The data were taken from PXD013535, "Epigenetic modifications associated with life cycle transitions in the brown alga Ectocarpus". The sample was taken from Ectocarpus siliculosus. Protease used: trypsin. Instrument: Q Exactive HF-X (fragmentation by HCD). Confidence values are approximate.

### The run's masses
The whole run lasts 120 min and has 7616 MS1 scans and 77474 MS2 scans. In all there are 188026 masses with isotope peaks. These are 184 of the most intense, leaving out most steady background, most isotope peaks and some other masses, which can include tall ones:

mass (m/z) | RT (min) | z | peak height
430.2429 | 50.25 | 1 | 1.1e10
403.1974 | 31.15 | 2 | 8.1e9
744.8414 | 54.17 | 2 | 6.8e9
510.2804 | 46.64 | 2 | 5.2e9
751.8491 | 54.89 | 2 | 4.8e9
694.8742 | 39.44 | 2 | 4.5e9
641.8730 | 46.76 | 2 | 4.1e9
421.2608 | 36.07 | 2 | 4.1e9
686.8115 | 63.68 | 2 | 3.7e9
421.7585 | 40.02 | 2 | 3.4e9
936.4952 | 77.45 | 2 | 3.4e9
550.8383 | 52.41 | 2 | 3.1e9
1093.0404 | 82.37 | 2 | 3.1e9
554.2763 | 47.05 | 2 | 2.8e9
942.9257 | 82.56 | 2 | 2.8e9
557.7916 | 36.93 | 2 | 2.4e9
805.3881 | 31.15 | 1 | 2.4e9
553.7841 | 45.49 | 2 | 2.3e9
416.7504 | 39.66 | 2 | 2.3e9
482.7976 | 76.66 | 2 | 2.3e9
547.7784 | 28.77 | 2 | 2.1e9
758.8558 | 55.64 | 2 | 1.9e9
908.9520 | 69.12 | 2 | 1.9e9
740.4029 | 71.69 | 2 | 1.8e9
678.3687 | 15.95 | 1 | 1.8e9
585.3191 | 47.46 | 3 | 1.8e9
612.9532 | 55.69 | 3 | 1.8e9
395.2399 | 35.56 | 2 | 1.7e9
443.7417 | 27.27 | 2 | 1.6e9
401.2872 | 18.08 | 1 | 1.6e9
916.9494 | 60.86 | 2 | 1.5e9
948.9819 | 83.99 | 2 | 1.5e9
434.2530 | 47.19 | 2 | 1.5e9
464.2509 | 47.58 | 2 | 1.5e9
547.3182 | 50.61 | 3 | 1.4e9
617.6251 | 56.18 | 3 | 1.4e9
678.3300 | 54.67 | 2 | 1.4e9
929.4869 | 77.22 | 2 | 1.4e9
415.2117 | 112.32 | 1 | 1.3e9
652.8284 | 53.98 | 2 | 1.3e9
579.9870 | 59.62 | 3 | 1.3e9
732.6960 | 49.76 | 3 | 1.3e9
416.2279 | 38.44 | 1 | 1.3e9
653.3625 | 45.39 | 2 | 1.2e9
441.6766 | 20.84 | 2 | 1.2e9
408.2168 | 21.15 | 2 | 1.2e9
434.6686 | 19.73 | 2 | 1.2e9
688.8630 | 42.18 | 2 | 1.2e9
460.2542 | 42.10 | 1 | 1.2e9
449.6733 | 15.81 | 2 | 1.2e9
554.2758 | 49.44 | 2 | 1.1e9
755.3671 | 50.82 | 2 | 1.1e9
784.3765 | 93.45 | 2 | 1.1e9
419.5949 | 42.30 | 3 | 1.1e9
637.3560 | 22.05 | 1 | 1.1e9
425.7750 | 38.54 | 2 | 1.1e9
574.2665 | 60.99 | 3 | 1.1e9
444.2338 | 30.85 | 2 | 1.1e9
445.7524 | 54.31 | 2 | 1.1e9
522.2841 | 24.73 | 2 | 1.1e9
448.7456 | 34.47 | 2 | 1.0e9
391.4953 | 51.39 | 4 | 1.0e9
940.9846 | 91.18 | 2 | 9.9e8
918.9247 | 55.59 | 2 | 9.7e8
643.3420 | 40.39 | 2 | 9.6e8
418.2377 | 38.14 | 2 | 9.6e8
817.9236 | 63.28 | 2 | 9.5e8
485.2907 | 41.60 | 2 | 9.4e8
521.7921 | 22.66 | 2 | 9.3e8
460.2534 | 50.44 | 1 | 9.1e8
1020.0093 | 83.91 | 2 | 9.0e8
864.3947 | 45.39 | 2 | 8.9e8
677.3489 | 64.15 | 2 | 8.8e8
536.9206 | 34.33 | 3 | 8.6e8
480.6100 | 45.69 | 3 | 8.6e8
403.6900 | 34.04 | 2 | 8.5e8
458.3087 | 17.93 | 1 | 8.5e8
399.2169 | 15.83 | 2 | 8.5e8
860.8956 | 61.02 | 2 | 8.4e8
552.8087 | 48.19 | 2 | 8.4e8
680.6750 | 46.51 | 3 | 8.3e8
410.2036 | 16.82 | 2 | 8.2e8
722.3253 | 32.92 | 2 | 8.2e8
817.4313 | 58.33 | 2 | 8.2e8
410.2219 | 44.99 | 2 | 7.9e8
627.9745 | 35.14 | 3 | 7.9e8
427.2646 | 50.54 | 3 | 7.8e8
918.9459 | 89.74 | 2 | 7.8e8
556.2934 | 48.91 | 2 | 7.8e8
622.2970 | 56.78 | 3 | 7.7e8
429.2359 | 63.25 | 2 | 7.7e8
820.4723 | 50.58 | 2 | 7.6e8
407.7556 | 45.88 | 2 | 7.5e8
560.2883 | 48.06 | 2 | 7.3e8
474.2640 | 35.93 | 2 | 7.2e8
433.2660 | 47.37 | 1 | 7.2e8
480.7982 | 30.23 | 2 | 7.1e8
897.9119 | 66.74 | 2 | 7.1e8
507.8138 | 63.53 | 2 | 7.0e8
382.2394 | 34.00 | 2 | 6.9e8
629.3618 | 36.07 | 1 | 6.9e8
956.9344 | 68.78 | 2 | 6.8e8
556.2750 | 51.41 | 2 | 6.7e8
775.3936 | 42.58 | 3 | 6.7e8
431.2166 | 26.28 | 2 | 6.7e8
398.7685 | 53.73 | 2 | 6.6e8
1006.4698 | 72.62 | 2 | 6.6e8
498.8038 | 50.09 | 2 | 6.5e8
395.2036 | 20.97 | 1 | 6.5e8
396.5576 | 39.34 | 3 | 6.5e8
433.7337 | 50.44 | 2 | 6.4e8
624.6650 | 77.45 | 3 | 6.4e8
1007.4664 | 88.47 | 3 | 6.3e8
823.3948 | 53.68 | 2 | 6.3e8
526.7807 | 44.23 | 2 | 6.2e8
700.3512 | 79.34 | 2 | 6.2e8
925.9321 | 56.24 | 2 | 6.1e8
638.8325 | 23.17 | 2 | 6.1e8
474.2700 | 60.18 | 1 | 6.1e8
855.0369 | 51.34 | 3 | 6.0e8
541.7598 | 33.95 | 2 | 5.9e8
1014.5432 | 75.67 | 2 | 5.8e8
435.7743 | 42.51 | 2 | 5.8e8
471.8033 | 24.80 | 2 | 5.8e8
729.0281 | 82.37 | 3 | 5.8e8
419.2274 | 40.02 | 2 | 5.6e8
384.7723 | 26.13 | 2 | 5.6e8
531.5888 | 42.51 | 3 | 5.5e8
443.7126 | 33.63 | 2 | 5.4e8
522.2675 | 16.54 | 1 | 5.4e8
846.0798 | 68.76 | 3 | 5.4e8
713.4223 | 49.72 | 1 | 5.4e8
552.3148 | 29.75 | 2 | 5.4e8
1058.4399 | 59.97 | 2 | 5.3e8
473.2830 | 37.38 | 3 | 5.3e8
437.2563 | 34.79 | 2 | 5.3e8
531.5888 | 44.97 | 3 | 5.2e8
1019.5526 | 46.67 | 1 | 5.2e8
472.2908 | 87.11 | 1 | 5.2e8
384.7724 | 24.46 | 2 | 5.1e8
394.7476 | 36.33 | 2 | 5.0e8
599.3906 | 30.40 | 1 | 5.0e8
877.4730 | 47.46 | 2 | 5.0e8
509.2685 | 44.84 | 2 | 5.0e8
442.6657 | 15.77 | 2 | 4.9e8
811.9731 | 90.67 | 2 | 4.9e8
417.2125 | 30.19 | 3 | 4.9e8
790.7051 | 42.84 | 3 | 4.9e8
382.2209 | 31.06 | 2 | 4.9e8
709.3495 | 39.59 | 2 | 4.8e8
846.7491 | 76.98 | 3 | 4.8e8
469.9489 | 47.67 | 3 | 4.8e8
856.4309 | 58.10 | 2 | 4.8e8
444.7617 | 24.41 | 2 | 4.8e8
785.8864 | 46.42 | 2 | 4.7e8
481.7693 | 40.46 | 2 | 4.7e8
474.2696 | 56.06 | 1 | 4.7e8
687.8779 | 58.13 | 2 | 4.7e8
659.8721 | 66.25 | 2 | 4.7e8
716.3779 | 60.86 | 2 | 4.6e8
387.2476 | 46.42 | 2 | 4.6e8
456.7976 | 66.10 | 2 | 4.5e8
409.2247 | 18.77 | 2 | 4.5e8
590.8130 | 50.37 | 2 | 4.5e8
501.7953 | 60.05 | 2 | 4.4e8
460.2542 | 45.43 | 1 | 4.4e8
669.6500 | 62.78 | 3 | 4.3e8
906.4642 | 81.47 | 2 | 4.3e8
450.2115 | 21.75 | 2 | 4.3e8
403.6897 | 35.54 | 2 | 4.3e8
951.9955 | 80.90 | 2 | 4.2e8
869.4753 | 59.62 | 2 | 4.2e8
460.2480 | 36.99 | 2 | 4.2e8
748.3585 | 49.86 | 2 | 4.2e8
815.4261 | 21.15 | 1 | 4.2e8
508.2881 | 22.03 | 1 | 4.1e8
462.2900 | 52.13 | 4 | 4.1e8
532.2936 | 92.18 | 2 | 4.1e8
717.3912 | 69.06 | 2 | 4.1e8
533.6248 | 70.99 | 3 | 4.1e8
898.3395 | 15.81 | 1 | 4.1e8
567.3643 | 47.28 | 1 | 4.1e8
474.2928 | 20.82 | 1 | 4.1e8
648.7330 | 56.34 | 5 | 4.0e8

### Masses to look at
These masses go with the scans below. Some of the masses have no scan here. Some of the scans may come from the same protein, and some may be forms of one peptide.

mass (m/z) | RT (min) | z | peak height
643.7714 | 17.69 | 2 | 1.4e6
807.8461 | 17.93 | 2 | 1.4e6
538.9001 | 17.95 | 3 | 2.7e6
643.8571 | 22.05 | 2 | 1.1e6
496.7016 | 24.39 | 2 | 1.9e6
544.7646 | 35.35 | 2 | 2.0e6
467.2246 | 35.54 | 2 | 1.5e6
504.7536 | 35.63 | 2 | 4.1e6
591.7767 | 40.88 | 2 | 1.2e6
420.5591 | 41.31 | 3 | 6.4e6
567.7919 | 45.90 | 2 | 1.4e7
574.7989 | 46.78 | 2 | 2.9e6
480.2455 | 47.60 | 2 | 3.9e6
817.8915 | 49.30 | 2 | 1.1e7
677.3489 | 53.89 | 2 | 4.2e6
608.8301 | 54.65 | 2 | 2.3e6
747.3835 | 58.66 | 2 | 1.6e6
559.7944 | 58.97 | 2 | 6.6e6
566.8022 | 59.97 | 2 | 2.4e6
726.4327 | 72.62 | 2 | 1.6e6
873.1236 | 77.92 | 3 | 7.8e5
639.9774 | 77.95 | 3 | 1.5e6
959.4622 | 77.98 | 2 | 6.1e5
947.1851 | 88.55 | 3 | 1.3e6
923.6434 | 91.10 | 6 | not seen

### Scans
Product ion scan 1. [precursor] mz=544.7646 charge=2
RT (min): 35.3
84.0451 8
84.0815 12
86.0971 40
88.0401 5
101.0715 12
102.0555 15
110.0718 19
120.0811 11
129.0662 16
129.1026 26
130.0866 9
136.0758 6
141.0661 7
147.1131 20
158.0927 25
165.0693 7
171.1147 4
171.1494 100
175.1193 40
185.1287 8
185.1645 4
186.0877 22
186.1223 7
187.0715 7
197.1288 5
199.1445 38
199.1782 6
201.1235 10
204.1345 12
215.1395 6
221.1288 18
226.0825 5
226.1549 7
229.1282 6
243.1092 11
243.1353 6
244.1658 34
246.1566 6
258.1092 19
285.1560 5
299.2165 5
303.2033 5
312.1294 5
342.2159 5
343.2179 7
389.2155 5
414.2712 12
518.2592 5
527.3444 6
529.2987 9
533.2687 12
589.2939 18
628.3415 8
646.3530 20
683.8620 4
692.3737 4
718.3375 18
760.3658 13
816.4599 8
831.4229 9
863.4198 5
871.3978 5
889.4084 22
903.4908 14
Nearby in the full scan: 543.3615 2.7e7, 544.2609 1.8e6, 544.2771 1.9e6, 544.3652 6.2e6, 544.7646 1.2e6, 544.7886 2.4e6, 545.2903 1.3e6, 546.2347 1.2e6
Labelled peaks:
175.1193,y1 +R
389.2155,y3 +VD
518.2592,y4 +E
589.2939,y5 +A
718.3375,y6 +E
831.4229,y7 +L
129.0662,b2 +AG
258.1092,b3 +E
158.0927,y1-NH3
101.0715,a2
84.0451,Imm-E-H2O
86.0971,Imm-L/I
88.0401,Imm-D
102.0555,Imm-E
Plausible peptides: {"AGELEAEVDR": "99%"}

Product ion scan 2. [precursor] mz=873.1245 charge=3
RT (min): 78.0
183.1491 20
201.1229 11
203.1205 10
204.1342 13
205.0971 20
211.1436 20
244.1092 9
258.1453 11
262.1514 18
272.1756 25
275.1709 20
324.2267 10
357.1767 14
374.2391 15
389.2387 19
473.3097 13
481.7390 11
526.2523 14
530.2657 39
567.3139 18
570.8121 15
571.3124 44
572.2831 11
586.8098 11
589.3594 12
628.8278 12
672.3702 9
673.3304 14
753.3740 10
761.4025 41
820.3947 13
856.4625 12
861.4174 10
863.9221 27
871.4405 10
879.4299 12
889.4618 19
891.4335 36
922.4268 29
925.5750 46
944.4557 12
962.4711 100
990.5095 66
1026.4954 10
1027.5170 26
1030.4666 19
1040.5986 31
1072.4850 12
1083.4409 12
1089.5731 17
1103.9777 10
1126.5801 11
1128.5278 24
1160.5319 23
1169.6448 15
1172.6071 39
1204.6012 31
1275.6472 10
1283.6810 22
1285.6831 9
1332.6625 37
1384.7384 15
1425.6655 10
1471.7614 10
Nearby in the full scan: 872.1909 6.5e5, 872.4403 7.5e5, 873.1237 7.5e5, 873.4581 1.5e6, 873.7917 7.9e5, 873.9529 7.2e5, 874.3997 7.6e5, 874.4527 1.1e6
Labelled peaks:
389.2387,y3 +LEK
589.3594,y5 +TV
761.4025,y7 +GD
889.4618,y8 +Q
990.5095,y9 +T
1089.5731,y10 +V
1204.6012,y11 +D
1275.6472,y12 +A
1332.6625,y13 +G
201.1229,b2 +SL
572.2831,b5 +YHA
673.3304,b6 +T
820.3947,b7 +F
891.4335,b8 +A
962.4711,b9 +A
481.7390,b9++
530.2657,b10++ +P
1172.6071,b11 +L
586.8098,b11++
1285.6831,b12 +L
258.1453,y2-H2O
944.4557,b9-H2O
183.1491,int. PL-CO
211.1436,int. PL
324.2267,int. PLL
357.1767,int. LGAD
567.3139,int. PLLGAD
Plausible peptides: {"SLYHATFAAPLLGADVTQGDTVLEK": "99%"}

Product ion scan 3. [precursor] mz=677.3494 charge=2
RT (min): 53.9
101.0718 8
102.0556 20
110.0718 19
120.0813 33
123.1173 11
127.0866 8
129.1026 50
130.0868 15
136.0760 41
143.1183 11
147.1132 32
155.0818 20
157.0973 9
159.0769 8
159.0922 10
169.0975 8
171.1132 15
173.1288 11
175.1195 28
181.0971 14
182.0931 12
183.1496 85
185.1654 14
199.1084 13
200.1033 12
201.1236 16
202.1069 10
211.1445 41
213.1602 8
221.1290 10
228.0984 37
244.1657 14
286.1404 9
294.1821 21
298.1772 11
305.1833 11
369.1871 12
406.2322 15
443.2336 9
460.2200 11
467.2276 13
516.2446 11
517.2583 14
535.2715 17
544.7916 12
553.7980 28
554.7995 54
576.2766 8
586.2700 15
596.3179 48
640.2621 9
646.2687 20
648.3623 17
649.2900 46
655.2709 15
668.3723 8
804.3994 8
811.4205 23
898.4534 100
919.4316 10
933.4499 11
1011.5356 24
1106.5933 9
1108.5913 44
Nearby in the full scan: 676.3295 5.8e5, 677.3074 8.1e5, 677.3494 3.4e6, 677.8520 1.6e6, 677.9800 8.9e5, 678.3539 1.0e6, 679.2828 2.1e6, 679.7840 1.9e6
Labelled peaks:
147.1132,y1 +K
305.1833,y3 +SA
406.2322,y4 +T
535.2715,y5 +E
648.3623,y6 +I
811.4205,y7 +Y
898.4534,y8 +S
1011.5356,y9 +I
1108.5913,y10 +P
554.7995,y10++
129.1026,y1-H2O
130.0868,y1-NH3
201.1236,y2-NH3
517.2583,y5-H2O
596.3179,y11-H2O++
228.0984,b3-H2O
286.1404,int. STP
298.1772,int. PIS
102.0556,Imm-E
136.0760,Imm-Y
Plausible peptides: {"GSTPISYIETSAK": "99%"}

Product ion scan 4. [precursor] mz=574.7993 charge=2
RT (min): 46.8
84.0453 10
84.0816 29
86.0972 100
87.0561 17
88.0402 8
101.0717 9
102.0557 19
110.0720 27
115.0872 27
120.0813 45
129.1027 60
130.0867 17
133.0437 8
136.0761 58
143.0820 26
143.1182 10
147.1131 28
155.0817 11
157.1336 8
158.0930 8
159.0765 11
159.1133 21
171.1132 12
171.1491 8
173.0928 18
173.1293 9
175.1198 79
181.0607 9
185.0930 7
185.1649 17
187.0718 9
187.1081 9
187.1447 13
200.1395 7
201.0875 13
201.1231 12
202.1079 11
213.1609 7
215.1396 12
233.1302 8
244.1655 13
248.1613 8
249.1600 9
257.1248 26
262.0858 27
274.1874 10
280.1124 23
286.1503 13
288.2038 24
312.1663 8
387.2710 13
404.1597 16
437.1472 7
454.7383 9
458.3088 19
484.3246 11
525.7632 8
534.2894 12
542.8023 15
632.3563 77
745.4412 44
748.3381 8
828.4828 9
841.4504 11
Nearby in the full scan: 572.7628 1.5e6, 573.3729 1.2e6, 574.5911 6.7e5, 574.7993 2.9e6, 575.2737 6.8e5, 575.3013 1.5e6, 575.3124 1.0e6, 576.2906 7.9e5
Labelled peaks:
175.1198,y1 +R
288.2038,y2 +L
387.2710,y3 +V
458.3088,y4 +A
632.3563,y5 +C[+71.0371]
745.4412,y6 +I
143.0820,b2 +AA
257.1248,b3 +N
404.1597,b4 +M[+15.9949]
158.0930,y1-NH3
828.4828,y7-CH4SO
115.0872,a2
542.8023,p-CH4SO++
86.0972,Imm-L/I
87.0561,Imm-N
Plausible peptides: {"AANM[+15.9949]IC[+71.0371]AVLR": "90%"}

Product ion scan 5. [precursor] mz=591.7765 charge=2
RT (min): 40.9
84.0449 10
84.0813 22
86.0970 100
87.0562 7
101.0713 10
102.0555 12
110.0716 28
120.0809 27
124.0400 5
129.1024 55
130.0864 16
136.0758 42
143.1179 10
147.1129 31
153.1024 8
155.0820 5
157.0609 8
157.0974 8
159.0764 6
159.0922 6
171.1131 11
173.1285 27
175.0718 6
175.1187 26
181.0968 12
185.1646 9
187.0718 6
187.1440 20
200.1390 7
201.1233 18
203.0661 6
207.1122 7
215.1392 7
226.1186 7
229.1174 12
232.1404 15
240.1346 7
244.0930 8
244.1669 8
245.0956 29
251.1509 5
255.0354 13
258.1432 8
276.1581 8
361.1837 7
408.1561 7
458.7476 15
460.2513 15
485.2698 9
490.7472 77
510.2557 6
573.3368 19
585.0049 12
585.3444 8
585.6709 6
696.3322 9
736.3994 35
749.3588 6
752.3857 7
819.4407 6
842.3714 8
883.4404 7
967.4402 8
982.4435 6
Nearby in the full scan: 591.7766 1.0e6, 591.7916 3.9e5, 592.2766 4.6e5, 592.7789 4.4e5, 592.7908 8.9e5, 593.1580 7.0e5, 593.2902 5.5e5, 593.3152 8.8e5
Labelled peaks:
175.1187,y1 +R
232.1404,y2 +G
361.1837,y3 +E
460.2513,y4 +V
573.3368,y5 +I
736.3994,y6 +Y
883.4404,y7 +M[+15.9949]
490.7472,y8++ +P
203.0661,b2 +SD
819.4407,y7-CH4SO
458.7476,y8-CH4SO++
175.0718,a2
408.1561,int. PM[+15.9949]Y
749.3588,int. PM[+15.9949]YIVE
84.0449,Imm-E-H2O
86.0970,Imm-L/I
102.0555,Imm-E
136.0758,Imm-Y
Plausible peptides: {"SDPM[+15.9949]YIVEGR": "99%"}

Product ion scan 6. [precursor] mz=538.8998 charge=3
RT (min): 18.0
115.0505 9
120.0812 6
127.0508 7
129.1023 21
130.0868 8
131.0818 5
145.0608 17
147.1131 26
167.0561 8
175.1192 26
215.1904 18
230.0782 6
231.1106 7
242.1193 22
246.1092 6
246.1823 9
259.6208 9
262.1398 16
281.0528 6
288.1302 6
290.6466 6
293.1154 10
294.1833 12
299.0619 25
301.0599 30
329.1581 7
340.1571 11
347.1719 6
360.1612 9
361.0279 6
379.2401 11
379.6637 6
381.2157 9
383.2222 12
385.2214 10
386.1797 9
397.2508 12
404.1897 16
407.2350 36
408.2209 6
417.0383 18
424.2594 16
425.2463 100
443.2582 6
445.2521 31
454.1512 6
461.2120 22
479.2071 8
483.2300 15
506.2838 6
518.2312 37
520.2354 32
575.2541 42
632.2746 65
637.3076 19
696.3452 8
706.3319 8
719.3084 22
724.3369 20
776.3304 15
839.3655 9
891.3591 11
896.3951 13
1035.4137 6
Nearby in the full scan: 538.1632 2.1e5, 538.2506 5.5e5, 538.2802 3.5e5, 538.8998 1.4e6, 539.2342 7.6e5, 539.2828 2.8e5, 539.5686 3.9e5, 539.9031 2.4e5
Labelled peaks:
175.1192,y1 +R
347.1719,y3 +GD
404.1897,y4 +G
461.2120,y5 +G
231.1106,y5++
518.2312,y6 +G
259.6208,y6++
575.2541,y7 +G
288.1302,y7++
632.2746,y8 +G
719.3084,y9 +S
360.1612,y9++
776.3304,y10 +G
891.3591,y11 +N[+0.9840]
1035.4137,y13 +GS
329.1581,b3 +GDR
386.1797,b4 +G
483.2300,b5 +P
242.1193,b5++
290.6466,b6++ +P
637.3076,b7 +G
724.3369,b8 +S
839.3655,b9 +N[+0.9840]
896.3951,b10 +G
379.6637,y10-H2O++
706.3319,b8-H2O
145.0608,a2
696.3452,a8
115.0505,int. GG
230.0782,int. GGD
Plausible peptides: {"GDRGPPGSN[+0.9840]GSGGGGGGDR": "99%"}

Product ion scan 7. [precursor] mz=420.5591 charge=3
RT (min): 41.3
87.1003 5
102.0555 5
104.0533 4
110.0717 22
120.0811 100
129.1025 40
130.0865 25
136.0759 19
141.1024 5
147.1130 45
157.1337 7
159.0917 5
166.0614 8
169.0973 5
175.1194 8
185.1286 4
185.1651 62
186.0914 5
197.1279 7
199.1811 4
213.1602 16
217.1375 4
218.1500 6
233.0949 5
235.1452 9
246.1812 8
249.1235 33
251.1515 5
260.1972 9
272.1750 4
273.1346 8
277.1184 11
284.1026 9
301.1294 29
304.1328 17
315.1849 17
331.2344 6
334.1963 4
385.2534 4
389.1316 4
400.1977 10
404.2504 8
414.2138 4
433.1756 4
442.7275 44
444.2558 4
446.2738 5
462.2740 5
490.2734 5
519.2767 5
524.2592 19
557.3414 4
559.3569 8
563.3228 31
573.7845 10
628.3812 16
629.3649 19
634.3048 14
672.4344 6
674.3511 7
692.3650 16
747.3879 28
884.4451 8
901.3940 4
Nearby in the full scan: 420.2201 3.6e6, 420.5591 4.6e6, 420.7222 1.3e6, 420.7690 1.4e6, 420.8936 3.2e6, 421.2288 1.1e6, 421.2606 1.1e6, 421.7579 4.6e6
Labelled peaks:
147.1130,y1 +K
246.1812,y2 +V
404.2504,y4 +SA
519.2767,y5 +D
634.3048,y6 +D
747.3879,y7 +I
884.4451,y8 +H
442.7275,y8++
524.2592,y9++ +Y
213.1602,b2 +LV
129.1025,y1-H2O
130.0865,y1-NH3
185.1651,a2
389.1316,int. DDSA
400.1977,int. VYH
414.2138,int. YHI
110.0717,Imm-H
136.0759,Imm-Y
Plausible peptides: {"LVYHIDDSAVK": "99%"}

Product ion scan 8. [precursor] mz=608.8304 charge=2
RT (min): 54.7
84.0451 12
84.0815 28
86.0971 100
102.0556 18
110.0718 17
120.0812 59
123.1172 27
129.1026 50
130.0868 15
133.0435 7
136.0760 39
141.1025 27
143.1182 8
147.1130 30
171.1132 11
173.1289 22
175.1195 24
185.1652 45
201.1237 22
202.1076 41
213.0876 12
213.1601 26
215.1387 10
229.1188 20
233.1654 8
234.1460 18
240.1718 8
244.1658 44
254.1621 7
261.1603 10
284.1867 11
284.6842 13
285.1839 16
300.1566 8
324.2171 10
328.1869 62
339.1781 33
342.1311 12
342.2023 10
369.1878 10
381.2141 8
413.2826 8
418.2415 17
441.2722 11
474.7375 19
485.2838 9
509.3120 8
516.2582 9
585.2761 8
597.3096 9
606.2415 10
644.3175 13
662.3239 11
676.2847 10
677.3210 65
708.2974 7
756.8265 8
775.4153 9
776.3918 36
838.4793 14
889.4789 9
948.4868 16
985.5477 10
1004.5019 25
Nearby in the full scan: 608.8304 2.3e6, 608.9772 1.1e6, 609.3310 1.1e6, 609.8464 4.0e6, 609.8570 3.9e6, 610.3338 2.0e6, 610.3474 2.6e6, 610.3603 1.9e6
Labelled peaks:
175.1195,y1 +R
418.2415,y4 +GSV
677.3210,y7 +GSD
776.3918,y8 +V
889.4789,y9 +L
1004.5019,y10 +D
213.1601,b2 +VL
328.1869,b3 +D
441.2722,b4 +L
185.1652,a2
342.2023,int. LDL
86.0971,Imm-L/I
Plausible peptides: {"VLDLVGSDGSVR": "95%"}

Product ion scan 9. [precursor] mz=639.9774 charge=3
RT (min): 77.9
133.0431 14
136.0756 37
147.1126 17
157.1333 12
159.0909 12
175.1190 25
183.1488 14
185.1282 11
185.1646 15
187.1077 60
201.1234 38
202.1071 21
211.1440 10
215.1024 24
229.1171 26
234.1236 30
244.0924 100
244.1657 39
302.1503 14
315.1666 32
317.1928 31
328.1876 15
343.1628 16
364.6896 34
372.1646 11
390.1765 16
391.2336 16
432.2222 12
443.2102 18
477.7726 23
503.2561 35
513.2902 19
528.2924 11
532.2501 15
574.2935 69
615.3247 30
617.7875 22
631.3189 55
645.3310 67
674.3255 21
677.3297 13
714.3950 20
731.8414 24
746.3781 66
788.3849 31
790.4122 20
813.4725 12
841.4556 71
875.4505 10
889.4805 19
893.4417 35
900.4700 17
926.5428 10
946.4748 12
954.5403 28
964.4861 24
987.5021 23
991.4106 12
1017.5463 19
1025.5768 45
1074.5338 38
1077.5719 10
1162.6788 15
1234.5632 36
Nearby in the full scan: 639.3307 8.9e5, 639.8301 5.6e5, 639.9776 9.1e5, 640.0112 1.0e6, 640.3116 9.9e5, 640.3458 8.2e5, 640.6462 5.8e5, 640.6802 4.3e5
Labelled peaks:
147.1126,y1 +K
244.1657,y2 +P
391.2336,y3 +F
528.2924,y4 +H
615.3247,y5 +S
714.3950,y6 +V
900.4700,y7 +W
987.5021,y8 +S
1074.5338,y9 +S
1234.5632,y10 +C[+57.0215]
617.7875,y10++
674.3255,y11++ +I
731.8414,y12++ +D
788.3849,y13++ +L
244.0924,b3 +GAD
343.1628,b4 +V
315.1666,a4
328.1876,int. DVL
372.1646,int. SHF
443.2102,int. DVLD
133.0431,Imm-C(cam)
159.0909,Imm-W
Plausible peptides: {"GADVLDIC[+57.0215]SSWVSHFPK": "99%"}
Looks chimeric with: YRPDVPILAFTAAADAAR, charge 3, m/z 640.01; its peaks: y1 175.1190, y3 317.1928, y4 432.2222, y5 503.2561, b4 532.2501, y6 574.2935, b5 631.3189, y7 645.3310, y8 746.3781, b7 841.4556, y9 893.4417, b8 954.5403, y10 964.4861, b9 1025.5768, y11 1077.5719

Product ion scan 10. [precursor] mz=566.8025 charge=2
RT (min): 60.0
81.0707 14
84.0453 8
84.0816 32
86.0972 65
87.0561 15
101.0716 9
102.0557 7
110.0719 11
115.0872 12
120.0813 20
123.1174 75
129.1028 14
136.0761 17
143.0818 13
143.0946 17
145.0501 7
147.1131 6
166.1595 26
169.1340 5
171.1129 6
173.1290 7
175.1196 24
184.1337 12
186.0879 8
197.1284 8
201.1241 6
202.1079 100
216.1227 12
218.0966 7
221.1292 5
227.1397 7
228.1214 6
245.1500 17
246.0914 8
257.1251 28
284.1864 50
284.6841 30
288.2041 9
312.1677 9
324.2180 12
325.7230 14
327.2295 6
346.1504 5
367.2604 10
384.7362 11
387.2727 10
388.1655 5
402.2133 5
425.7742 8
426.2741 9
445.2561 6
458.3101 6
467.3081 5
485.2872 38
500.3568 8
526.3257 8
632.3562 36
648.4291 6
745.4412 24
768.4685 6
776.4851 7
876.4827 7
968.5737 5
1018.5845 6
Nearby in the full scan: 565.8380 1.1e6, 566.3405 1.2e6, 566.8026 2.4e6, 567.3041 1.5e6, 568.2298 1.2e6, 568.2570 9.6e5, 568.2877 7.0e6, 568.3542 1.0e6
Compared with scan 4, the neutral mass is about 15.99 Da lighter. Recurring here: that scan's b2, b3, y1, y2, y3, y4, y5 and y6. Shifted by that mass: that scan's b4 to 388.1655.
Labelled peaks:
175.1196,y1 +R
288.2041,y2 +L
387.2727,y3 +V
458.3101,y4 +A
632.3562,y5 +C[+71.0371]
745.4412,y6 +I
876.4827,y7 +M
143.0818,b2 +AA
257.1251,b3 +N
388.1655,b4 +M
115.0872,a2
86.0972,Imm-L/I
87.0561,Imm-N
Plausible peptides: {"AANMIC[+71.0371]AVLR": "90%"}

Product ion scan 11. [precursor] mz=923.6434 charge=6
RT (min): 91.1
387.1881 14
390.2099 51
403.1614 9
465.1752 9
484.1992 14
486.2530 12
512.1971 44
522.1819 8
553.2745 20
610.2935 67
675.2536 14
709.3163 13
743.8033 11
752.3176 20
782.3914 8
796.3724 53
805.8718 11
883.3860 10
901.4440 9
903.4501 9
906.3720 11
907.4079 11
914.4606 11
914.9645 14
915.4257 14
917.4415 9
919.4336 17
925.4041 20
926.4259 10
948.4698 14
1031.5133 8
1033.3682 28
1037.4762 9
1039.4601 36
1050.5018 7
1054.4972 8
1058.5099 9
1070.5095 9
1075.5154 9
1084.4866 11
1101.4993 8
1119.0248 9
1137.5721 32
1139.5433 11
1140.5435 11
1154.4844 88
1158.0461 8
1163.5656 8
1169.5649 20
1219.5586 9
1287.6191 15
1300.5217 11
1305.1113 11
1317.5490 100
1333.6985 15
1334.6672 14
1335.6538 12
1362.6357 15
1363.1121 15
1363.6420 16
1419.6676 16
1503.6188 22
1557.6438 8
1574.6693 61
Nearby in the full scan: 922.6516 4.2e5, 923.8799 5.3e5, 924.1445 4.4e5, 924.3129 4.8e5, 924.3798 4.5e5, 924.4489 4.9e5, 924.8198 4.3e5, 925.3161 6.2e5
Labelled peaks: -
Plausible peptides: no confident match

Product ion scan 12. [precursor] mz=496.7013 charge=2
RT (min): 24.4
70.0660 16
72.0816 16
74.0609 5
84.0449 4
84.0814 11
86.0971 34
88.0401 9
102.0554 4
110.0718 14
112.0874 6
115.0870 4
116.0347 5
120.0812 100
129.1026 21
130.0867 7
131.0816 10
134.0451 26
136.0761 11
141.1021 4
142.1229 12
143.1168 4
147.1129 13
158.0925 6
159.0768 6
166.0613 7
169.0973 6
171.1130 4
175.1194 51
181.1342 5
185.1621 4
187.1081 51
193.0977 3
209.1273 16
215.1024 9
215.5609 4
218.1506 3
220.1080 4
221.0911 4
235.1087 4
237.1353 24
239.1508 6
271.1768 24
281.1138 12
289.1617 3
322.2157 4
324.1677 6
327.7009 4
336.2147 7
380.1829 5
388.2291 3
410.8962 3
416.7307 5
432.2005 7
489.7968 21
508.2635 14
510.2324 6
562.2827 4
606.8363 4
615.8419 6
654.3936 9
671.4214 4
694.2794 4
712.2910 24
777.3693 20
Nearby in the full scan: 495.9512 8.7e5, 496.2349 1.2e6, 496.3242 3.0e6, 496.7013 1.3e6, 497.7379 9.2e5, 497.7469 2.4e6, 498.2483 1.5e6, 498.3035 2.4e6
Labelled peaks: -
Plausible peptides: unidentified

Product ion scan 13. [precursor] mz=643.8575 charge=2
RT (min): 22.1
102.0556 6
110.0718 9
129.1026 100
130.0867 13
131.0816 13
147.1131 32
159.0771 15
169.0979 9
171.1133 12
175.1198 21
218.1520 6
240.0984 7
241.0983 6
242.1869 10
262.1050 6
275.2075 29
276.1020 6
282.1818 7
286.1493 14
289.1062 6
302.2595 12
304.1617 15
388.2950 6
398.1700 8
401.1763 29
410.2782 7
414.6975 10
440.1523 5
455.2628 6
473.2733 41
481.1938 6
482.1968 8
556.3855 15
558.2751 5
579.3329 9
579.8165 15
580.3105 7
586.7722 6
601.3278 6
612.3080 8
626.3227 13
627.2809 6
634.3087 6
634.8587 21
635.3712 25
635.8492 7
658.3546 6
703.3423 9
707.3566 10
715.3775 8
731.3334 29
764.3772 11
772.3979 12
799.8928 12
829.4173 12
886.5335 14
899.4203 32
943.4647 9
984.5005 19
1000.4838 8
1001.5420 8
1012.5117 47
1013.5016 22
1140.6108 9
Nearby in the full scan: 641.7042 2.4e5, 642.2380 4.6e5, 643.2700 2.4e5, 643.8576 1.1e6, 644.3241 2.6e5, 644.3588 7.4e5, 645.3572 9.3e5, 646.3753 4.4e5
Labelled peaks: -
Plausible peptides: no confident match

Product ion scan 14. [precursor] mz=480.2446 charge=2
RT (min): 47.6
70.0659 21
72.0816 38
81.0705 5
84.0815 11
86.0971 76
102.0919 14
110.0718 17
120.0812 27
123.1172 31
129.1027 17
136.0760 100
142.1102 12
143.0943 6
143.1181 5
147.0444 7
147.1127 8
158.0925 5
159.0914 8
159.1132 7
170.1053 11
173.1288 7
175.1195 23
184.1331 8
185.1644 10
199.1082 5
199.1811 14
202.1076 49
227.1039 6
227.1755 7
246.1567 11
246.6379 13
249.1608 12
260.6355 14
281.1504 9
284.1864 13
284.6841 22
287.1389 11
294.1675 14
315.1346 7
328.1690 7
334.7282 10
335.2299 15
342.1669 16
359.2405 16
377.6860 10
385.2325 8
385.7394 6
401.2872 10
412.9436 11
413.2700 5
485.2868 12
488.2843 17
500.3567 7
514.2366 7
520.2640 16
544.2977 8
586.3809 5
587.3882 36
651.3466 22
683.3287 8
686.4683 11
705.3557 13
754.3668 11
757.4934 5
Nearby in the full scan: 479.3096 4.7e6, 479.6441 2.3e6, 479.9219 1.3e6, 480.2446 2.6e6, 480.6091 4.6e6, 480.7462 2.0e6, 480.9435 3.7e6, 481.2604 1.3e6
Labelled peaks: -
Plausible peptides: no confident match
Some peaks fit a peptide that may have been co-isolated: RHPEYAVSVLLR, charge 3, m/z 480.61; its peaks: y1 175.1195, b2 294.1675, y3 401.2872, y4 500.3567, b4 520.2640, y5 587.3882, b5 683.3287, b6 754.3668, y7 757.4934

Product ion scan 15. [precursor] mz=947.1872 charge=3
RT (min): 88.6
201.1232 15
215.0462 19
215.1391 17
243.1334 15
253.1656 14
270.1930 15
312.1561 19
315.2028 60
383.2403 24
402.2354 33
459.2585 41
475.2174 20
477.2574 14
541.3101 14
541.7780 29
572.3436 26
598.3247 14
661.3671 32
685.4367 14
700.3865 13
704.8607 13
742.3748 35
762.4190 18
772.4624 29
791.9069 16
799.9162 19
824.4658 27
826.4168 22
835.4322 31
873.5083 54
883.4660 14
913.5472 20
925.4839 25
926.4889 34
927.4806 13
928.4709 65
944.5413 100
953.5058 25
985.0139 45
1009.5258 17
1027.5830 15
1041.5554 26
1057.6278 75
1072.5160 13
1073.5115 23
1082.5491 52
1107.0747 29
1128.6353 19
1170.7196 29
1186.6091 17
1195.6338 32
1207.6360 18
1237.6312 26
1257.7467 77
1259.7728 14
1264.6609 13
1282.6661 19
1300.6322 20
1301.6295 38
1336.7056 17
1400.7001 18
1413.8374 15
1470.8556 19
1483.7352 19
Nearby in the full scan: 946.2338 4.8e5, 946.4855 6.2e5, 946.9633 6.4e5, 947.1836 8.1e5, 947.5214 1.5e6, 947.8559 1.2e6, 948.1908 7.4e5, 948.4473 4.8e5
Labelled peaks:
315.2028,y3 +PAK
402.2354,y4 +S
459.2585,y5 +G
572.3436,y6 +L
772.4624,y8 +SL
873.5083,y9 +T
944.5413,y10 +A
1057.6278,y11 +L
1170.7196,y12 +L
1257.7467,y13 +S
1413.8374,y15 +GV
1470.8556,y16 +G
270.1930,b2 +LR
541.3101,b5 +PSS
824.4658,b8 +PSV
953.5058,b9 +E
477.2574,b9++
1082.5491,b10 +E
541.7780,b10++
1195.6338,b11 +L
598.3247,b11++
1282.6661,b12 +S
1483.7352,b15 +SGG
742.3748,b15++
791.9069,b16++ +V
835.4322,b17++ +S
201.1232,y2-NH3
253.1656,b2-NH3
1264.6609,b12-H2O
704.8607,b14-H2O++
826.4168,b17-H2O++
Plausible peptides: {"LRPSSPSVEELSSGGVSLLATSLLGSPAK": "99%"}
Looks chimeric with: ELSYVDLM[+15.9949]YTPFLER, charge 2, m/z 946.46; its peaks: b2 243.1334, y5 661.3671, y6 762.4190, y7 925.4839, y8 1072.5160, y10 1300.6322

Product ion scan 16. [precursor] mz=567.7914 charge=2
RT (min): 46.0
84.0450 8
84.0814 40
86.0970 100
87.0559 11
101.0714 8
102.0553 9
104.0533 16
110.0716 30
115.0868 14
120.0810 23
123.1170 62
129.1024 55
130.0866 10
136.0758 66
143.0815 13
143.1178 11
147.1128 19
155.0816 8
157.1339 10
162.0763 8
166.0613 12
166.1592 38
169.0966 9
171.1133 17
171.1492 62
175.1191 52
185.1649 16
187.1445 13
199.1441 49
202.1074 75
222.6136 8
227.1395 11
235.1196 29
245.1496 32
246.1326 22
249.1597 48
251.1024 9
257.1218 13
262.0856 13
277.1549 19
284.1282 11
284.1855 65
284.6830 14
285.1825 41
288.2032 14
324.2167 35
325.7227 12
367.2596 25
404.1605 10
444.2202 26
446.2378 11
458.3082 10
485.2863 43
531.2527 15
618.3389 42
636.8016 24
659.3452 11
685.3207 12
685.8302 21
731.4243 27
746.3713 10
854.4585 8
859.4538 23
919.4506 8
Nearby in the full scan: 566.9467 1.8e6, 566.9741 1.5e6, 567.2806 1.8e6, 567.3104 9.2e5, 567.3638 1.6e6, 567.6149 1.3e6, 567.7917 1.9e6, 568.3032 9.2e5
Against scan 4, the neutral mass is about 14.02 Da lighter. Recurring here: scan 4's b2, b3, b4, y1, y2 and y4. Moved by the same mass: that scan's y5 to 618.3389, y6 to 731.4243.
Labelled peaks:
175.1191,y1 +R
288.2032,y2 +L
458.3082,y4 +AV
618.3389,y5 +C[+57.0215]
731.4243,y6 +I
143.0815,b2 +AA
257.1218,b3 +N
404.1605,b4 +M[+15.9949]
115.0868,a2
86.0970,Imm-L/I
87.0559,Imm-N
104.0533,Imm-M
Plausible peptides: {"AANM[+15.9949]IC[+57.0215]AVLR": "99%"}

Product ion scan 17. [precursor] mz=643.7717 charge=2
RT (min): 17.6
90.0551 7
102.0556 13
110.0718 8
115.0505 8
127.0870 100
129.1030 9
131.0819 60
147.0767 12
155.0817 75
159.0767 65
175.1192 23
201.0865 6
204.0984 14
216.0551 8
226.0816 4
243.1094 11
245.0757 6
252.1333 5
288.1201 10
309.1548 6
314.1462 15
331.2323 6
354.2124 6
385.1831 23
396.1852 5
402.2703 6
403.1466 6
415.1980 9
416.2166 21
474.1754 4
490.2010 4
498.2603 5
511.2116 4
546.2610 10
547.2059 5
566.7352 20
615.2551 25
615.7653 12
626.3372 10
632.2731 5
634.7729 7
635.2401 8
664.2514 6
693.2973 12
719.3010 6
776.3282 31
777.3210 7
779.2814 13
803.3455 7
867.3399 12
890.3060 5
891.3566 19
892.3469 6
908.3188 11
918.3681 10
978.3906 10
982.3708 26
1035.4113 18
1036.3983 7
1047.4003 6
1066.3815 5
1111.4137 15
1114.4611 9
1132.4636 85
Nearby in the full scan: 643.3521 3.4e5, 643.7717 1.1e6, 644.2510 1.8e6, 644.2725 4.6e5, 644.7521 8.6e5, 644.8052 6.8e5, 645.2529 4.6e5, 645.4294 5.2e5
Compared with scan 6, the neutral mass is about 328.15 Da lighter. Recurring here: scan 6's y1, y8, y9, y10, y11 and y13. Shifted by that mass: scan 6's b5 to 155.0817 (b2 here), b7 to 309.1548 (b4 here), b8 to 396.1852 (b5 here), b9 to 511.2116 (b6 here).
Labelled peaks:
175.1192,y1 +R
632.2731,y8
719.3010,y9 +S
776.3282,y10 +G
891.3566,y11 +N[+0.9840]
978.3906,y12 +S
1035.4113,y13 +G
1132.4636,y14 +P
566.7352,y14++
615.2551,y15++ +P
155.0817,b2 +GP
252.1333,b3 +P
309.1548,b4 +G
396.1852,b5 +S
511.2116,b6 +N[+0.9840]
1114.4611,y14-H2O
127.0870,a2
634.7729,p-H2O++
115.0505,int. GG
Plausible peptides: {"GPPGSN[+0.9840]GSGGGGGGDR": "99%"}

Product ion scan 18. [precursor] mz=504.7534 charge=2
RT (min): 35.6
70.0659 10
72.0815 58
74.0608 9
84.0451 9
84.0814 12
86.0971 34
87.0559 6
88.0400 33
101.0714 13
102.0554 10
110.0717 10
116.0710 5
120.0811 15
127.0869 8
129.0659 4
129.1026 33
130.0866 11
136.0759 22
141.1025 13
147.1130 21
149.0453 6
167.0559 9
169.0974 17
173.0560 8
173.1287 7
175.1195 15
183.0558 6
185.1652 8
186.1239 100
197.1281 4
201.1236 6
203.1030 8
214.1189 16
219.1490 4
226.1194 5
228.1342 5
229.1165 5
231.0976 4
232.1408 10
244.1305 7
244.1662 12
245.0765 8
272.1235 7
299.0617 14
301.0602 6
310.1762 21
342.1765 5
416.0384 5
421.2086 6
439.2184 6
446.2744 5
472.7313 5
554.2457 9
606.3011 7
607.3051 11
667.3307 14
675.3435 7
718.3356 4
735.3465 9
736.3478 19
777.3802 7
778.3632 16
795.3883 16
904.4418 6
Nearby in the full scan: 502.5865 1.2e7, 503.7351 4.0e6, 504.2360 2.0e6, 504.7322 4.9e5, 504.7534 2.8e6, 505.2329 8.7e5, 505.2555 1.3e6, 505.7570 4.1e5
Labelled peaks:
147.1130,y1 +K
310.1762,y2 +Y
439.2184,y3 +E
554.2457,y4 +D
667.3307,y5 +L
795.3883,y6 +Q
214.1189,b2 +NV
342.1765,b3 +Q
129.1026,y1-H2O
130.0866,y1-NH3
421.2086,y3-H2O
777.3802,y6-H2O
778.3632,y6-NH3
87.0559,a1
186.1239,a2
201.1236,int. LD-CO
228.1342,int. VQ
229.1165,int. LD
245.0765,int. DE
72.0815,Imm-V
84.0451,Imm-E-H2O
84.0814,Imm-K-NH3
86.0971,Imm-L/I
88.0400,Imm-D
101.0714,Imm-Q
102.0554,Imm-E
136.0759,Imm-Y
Plausible peptides: {"NVQLDEYK": "99%"}

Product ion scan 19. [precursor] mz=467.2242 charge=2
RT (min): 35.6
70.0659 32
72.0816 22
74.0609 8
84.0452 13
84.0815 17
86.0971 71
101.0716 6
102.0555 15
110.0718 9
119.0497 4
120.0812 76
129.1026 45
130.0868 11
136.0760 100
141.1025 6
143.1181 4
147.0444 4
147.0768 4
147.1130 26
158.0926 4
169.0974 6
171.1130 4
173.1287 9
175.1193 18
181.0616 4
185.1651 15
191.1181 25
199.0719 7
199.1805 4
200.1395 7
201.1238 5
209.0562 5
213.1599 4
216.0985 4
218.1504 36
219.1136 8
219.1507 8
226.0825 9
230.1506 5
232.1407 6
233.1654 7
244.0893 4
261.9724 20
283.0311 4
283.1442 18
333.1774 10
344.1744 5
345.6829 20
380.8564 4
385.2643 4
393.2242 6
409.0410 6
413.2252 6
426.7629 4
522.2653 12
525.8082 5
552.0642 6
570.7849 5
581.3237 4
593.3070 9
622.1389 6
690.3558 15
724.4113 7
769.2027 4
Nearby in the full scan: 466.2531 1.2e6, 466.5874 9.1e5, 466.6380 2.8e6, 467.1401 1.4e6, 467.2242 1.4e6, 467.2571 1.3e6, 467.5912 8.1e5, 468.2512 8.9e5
Labelled peaks:
175.1193,y1 +R
393.2242,y3 +AF
522.2653,y4 +E
593.3070,y5 +A
690.3558,y6 +P
345.6829,y6++
244.0893,b2 +EN
158.0926,y1-NH3
226.0825,b2-H2O
102.0555,a1
216.0985,a2
70.0659,Imm-P
84.0452,Imm-E-H2O
120.0812,Imm-F
Plausible peptides: {"ENPAEAFR": "85%"}

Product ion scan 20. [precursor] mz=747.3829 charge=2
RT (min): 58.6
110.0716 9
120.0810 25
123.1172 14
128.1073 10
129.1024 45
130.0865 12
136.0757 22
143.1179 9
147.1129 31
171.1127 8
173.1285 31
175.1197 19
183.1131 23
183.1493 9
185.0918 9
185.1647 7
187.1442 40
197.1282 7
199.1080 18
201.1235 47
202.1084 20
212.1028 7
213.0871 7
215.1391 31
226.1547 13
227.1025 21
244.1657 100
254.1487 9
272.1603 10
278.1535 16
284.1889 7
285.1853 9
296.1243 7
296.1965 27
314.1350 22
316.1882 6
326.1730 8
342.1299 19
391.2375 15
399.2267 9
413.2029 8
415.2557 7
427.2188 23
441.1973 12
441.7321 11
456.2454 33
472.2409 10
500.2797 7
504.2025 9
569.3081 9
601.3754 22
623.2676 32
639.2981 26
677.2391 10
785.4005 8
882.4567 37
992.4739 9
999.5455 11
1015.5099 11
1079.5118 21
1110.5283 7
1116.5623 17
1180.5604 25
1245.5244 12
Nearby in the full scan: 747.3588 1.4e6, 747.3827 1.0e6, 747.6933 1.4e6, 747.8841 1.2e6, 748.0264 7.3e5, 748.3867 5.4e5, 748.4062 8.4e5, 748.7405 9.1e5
Labelled peaks:
147.1129,y1 +K
278.1535,y2 +M
391.2375,y3 +L
601.3754,y5 +PI
992.4739,y8 +DEM[+15.9949]
1079.5118,y9 +S
1180.5604,y10 +T
201.1235,b2 +VT
415.2557,b4 +IT
129.1024,y1-H2O
130.0865,y1-NH3
1015.5099,y9-CH4SO
1116.5623,y10-CH4SO
183.1131,b2-H2O
296.1965,b3-H2O
173.1285,a2
316.1882,int. TIT
Plausible peptides: {"VTITSDEM[+15.9949]PILMK": "99%"}

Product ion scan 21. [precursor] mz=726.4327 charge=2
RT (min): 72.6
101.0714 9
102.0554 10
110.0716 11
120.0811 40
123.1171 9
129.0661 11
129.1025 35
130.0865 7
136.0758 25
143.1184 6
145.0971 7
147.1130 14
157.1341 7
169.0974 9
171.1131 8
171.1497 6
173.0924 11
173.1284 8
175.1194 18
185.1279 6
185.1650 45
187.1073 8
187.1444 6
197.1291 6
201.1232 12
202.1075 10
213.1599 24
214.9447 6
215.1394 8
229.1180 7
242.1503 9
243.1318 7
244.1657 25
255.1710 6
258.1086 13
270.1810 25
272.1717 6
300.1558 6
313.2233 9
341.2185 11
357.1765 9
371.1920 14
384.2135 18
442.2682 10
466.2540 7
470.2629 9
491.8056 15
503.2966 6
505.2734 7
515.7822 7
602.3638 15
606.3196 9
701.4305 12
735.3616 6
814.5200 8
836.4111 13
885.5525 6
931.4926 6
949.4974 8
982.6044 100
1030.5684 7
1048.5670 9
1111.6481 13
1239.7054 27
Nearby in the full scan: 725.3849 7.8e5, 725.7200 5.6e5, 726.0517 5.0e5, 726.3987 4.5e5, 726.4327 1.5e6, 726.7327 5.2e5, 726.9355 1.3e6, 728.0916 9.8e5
Labelled peaks:
175.1194,y1 +R
503.2966,y4 +QLS
602.3638,y5 +V
701.4305,y6 +V
814.5200,y7 +L
885.5525,y8 +A
982.6044,y9 +P
491.8056,y9++
1111.6481,y10 +E
1239.7054,y12 +GA
213.1599,b2 +VL
270.1810,b3 +G
341.2185,b4 +A
470.2629,b5 +E
185.1650,a2
313.2233,a4
442.2682,a5
242.1503,int. LGA
258.1086,int. GAE
371.1920,int. LGAE
101.0714,Imm-Q
102.0554,Imm-E
Plausible peptides: {"VLGAEPALVVQLSR": "99%"}

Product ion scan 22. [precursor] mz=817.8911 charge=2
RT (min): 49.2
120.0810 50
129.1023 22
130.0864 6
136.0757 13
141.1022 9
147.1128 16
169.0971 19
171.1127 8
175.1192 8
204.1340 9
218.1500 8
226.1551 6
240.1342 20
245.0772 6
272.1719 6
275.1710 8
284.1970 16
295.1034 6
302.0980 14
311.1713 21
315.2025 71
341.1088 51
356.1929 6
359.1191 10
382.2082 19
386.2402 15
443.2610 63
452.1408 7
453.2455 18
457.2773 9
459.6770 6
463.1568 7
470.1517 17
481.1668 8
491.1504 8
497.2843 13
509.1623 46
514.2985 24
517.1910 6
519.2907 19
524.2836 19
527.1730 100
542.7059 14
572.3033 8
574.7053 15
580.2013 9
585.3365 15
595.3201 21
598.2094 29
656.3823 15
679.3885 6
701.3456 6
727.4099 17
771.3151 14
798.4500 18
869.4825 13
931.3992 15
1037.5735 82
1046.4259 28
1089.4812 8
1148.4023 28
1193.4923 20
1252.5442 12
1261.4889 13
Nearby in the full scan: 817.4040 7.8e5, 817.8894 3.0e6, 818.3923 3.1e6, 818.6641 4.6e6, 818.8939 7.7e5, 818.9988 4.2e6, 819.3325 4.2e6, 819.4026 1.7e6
Labelled peaks: -
Plausible peptides: unidentified
Some peaks fit a peptide that may have been co-isolated: KPEADDDM[+15.9949]DDLFDDDEDAAPAK, charge 3, m/z 818.66; its peaks: y1 147.1128, y2 218.1500, b2 226.1551, y3 315.2025, y4 386.2402, y5 457.2773, y6 572.3033, y7 701.3456, b7 771.3151, y9 931.3992, y10 1046.4259, b10 1148.4023, y11 1193.4923, b11 1261.4889

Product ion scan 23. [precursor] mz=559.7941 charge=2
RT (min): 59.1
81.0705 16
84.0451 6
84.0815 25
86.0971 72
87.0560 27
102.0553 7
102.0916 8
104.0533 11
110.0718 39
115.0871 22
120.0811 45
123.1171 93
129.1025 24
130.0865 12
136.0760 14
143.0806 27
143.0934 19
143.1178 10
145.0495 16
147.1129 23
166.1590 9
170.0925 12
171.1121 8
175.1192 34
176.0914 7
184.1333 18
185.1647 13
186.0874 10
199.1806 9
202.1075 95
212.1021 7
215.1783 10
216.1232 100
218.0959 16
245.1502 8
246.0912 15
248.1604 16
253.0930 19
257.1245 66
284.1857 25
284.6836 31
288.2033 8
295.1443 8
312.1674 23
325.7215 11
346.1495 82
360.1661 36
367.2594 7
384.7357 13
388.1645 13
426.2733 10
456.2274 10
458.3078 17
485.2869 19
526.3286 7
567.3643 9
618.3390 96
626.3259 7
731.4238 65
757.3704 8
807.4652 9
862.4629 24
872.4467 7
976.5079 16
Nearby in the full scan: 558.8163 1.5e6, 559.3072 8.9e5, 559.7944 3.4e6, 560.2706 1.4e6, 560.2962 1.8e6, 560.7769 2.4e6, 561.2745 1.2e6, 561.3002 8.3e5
Relative to scan 10, the neutral mass is about 14.02 Da lighter. The peaks in common include that scan's b2, b3, b4, y1, y2 and y4. Moved by the same mass: scan 10's y5 to 618.3390, y6 to 731.4238, y7 to 862.4629.
Labelled peaks:
175.1192,y1 +R
288.2033,y2 +L
458.3078,y4 +AV
618.3390,y5 +C[+57.0215]
731.4238,y6 +I
862.4629,y7 +M
976.5079,y8 +N
143.0806,b2 +AA
257.1245,b3 +N
388.1645,b4 +M
115.0871,a2
86.0971,Imm-L/I
87.0560,Imm-N
104.0533,Imm-M
Plausible peptides: {"AANMIC[+57.0215]AVLR": "99%"}

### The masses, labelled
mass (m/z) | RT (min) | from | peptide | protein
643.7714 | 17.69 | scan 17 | GPPGSN[+0.9840]GSGGGGGGDR | K Homology domain-containing protein (D8LLL1)
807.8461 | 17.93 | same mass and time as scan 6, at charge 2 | GDRGPPGSN[+0.9840]GSGGGGGGDR | K Homology domain-containing protein (D8LLL1)
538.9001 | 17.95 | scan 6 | GDRGPPGSN[+0.9840]GSGGGGGGDR | K Homology domain-containing protein (D8LLL1)
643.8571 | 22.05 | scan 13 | unknown | -
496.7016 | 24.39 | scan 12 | unknown | -
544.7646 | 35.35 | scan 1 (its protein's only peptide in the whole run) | AGELEAEVDR | Uncharacterized protein (D7FRT0) (rests on one peptide)
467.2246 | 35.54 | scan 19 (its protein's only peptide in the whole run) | ENPAEAFR | PPM-type phosphatase domain-containing protein (D7FNA2) (rests on one peptide)
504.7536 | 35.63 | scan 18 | NVQLDEYK | B1142C05.17 (D7FVV9)
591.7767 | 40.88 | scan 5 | SDPM[+15.9949]YIVEGR | B1142C05.17 (D7FVV9)
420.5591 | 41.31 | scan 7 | LVYHIDDSAVK | B1142C05.17 (D7FVV9)
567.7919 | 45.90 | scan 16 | AANM[+15.9949]IC[+57.0215]AVLR | K Homology domain-containing protein (D8LLL1)
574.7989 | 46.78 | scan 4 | AANM[+15.9949]IC[+71.0371]AVLR | K Homology domain-containing protein (D8LLL1)
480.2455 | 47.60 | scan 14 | unknown | -
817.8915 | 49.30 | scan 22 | unknown | -
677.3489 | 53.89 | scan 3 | GSTPISYIETSAK | Rab7
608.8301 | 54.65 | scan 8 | VLDLVGSDGSVR | RPN2
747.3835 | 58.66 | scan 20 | VTITSDEM[+15.9949]PILMK | K Homology domain-containing protein (D8LLL1)
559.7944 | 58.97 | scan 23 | AANMIC[+57.0215]AVLR | K Homology domain-containing protein (D8LLL1)
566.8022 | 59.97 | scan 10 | AANMIC[+71.0371]AVLR | K Homology domain-containing protein (D8LLL1)
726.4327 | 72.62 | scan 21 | VLGAEPALVVQLSR | RPN2
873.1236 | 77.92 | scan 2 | SLYHATFAAPLLGADVTQGDTVLEK | RPN2
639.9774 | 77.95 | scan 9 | GADVLDIC[+57.0215]SSWVSHFPK | B1142C05.17 (D7FVV9)
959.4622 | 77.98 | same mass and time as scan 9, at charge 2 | GADVLDIC[+57.0215]SSWVSHFPK | B1142C05.17 (D7FVV9)
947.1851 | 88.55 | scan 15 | LRPSSPSVEELSSGGVSLLATSLLGSPAK | RPN2
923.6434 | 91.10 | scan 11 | unknown | -

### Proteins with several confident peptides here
- Scans 2, 8, 15 and 21: 4 peptides of Ribophorin II (RPN2, D8LUB5). These scans cover residues 132-168, 213-226 and 281-309 of its 683 residues.
- Scans 4, 6, 10, 16, 17, 20 and 23: 4 peptides of K Homology domain-containing protein (Esi_0037_0044, D8LLL1). These scans cover residues 621-643 and 661-679 of its 762 residues.
- Scans 5, 7, 9 and 18: 4 peptides of B1142C05.17 (Esi_0003_0058, D7FVV9). These scans cover residues 96-106, 119-135, 155-162 and 265-274 of its 277 residues.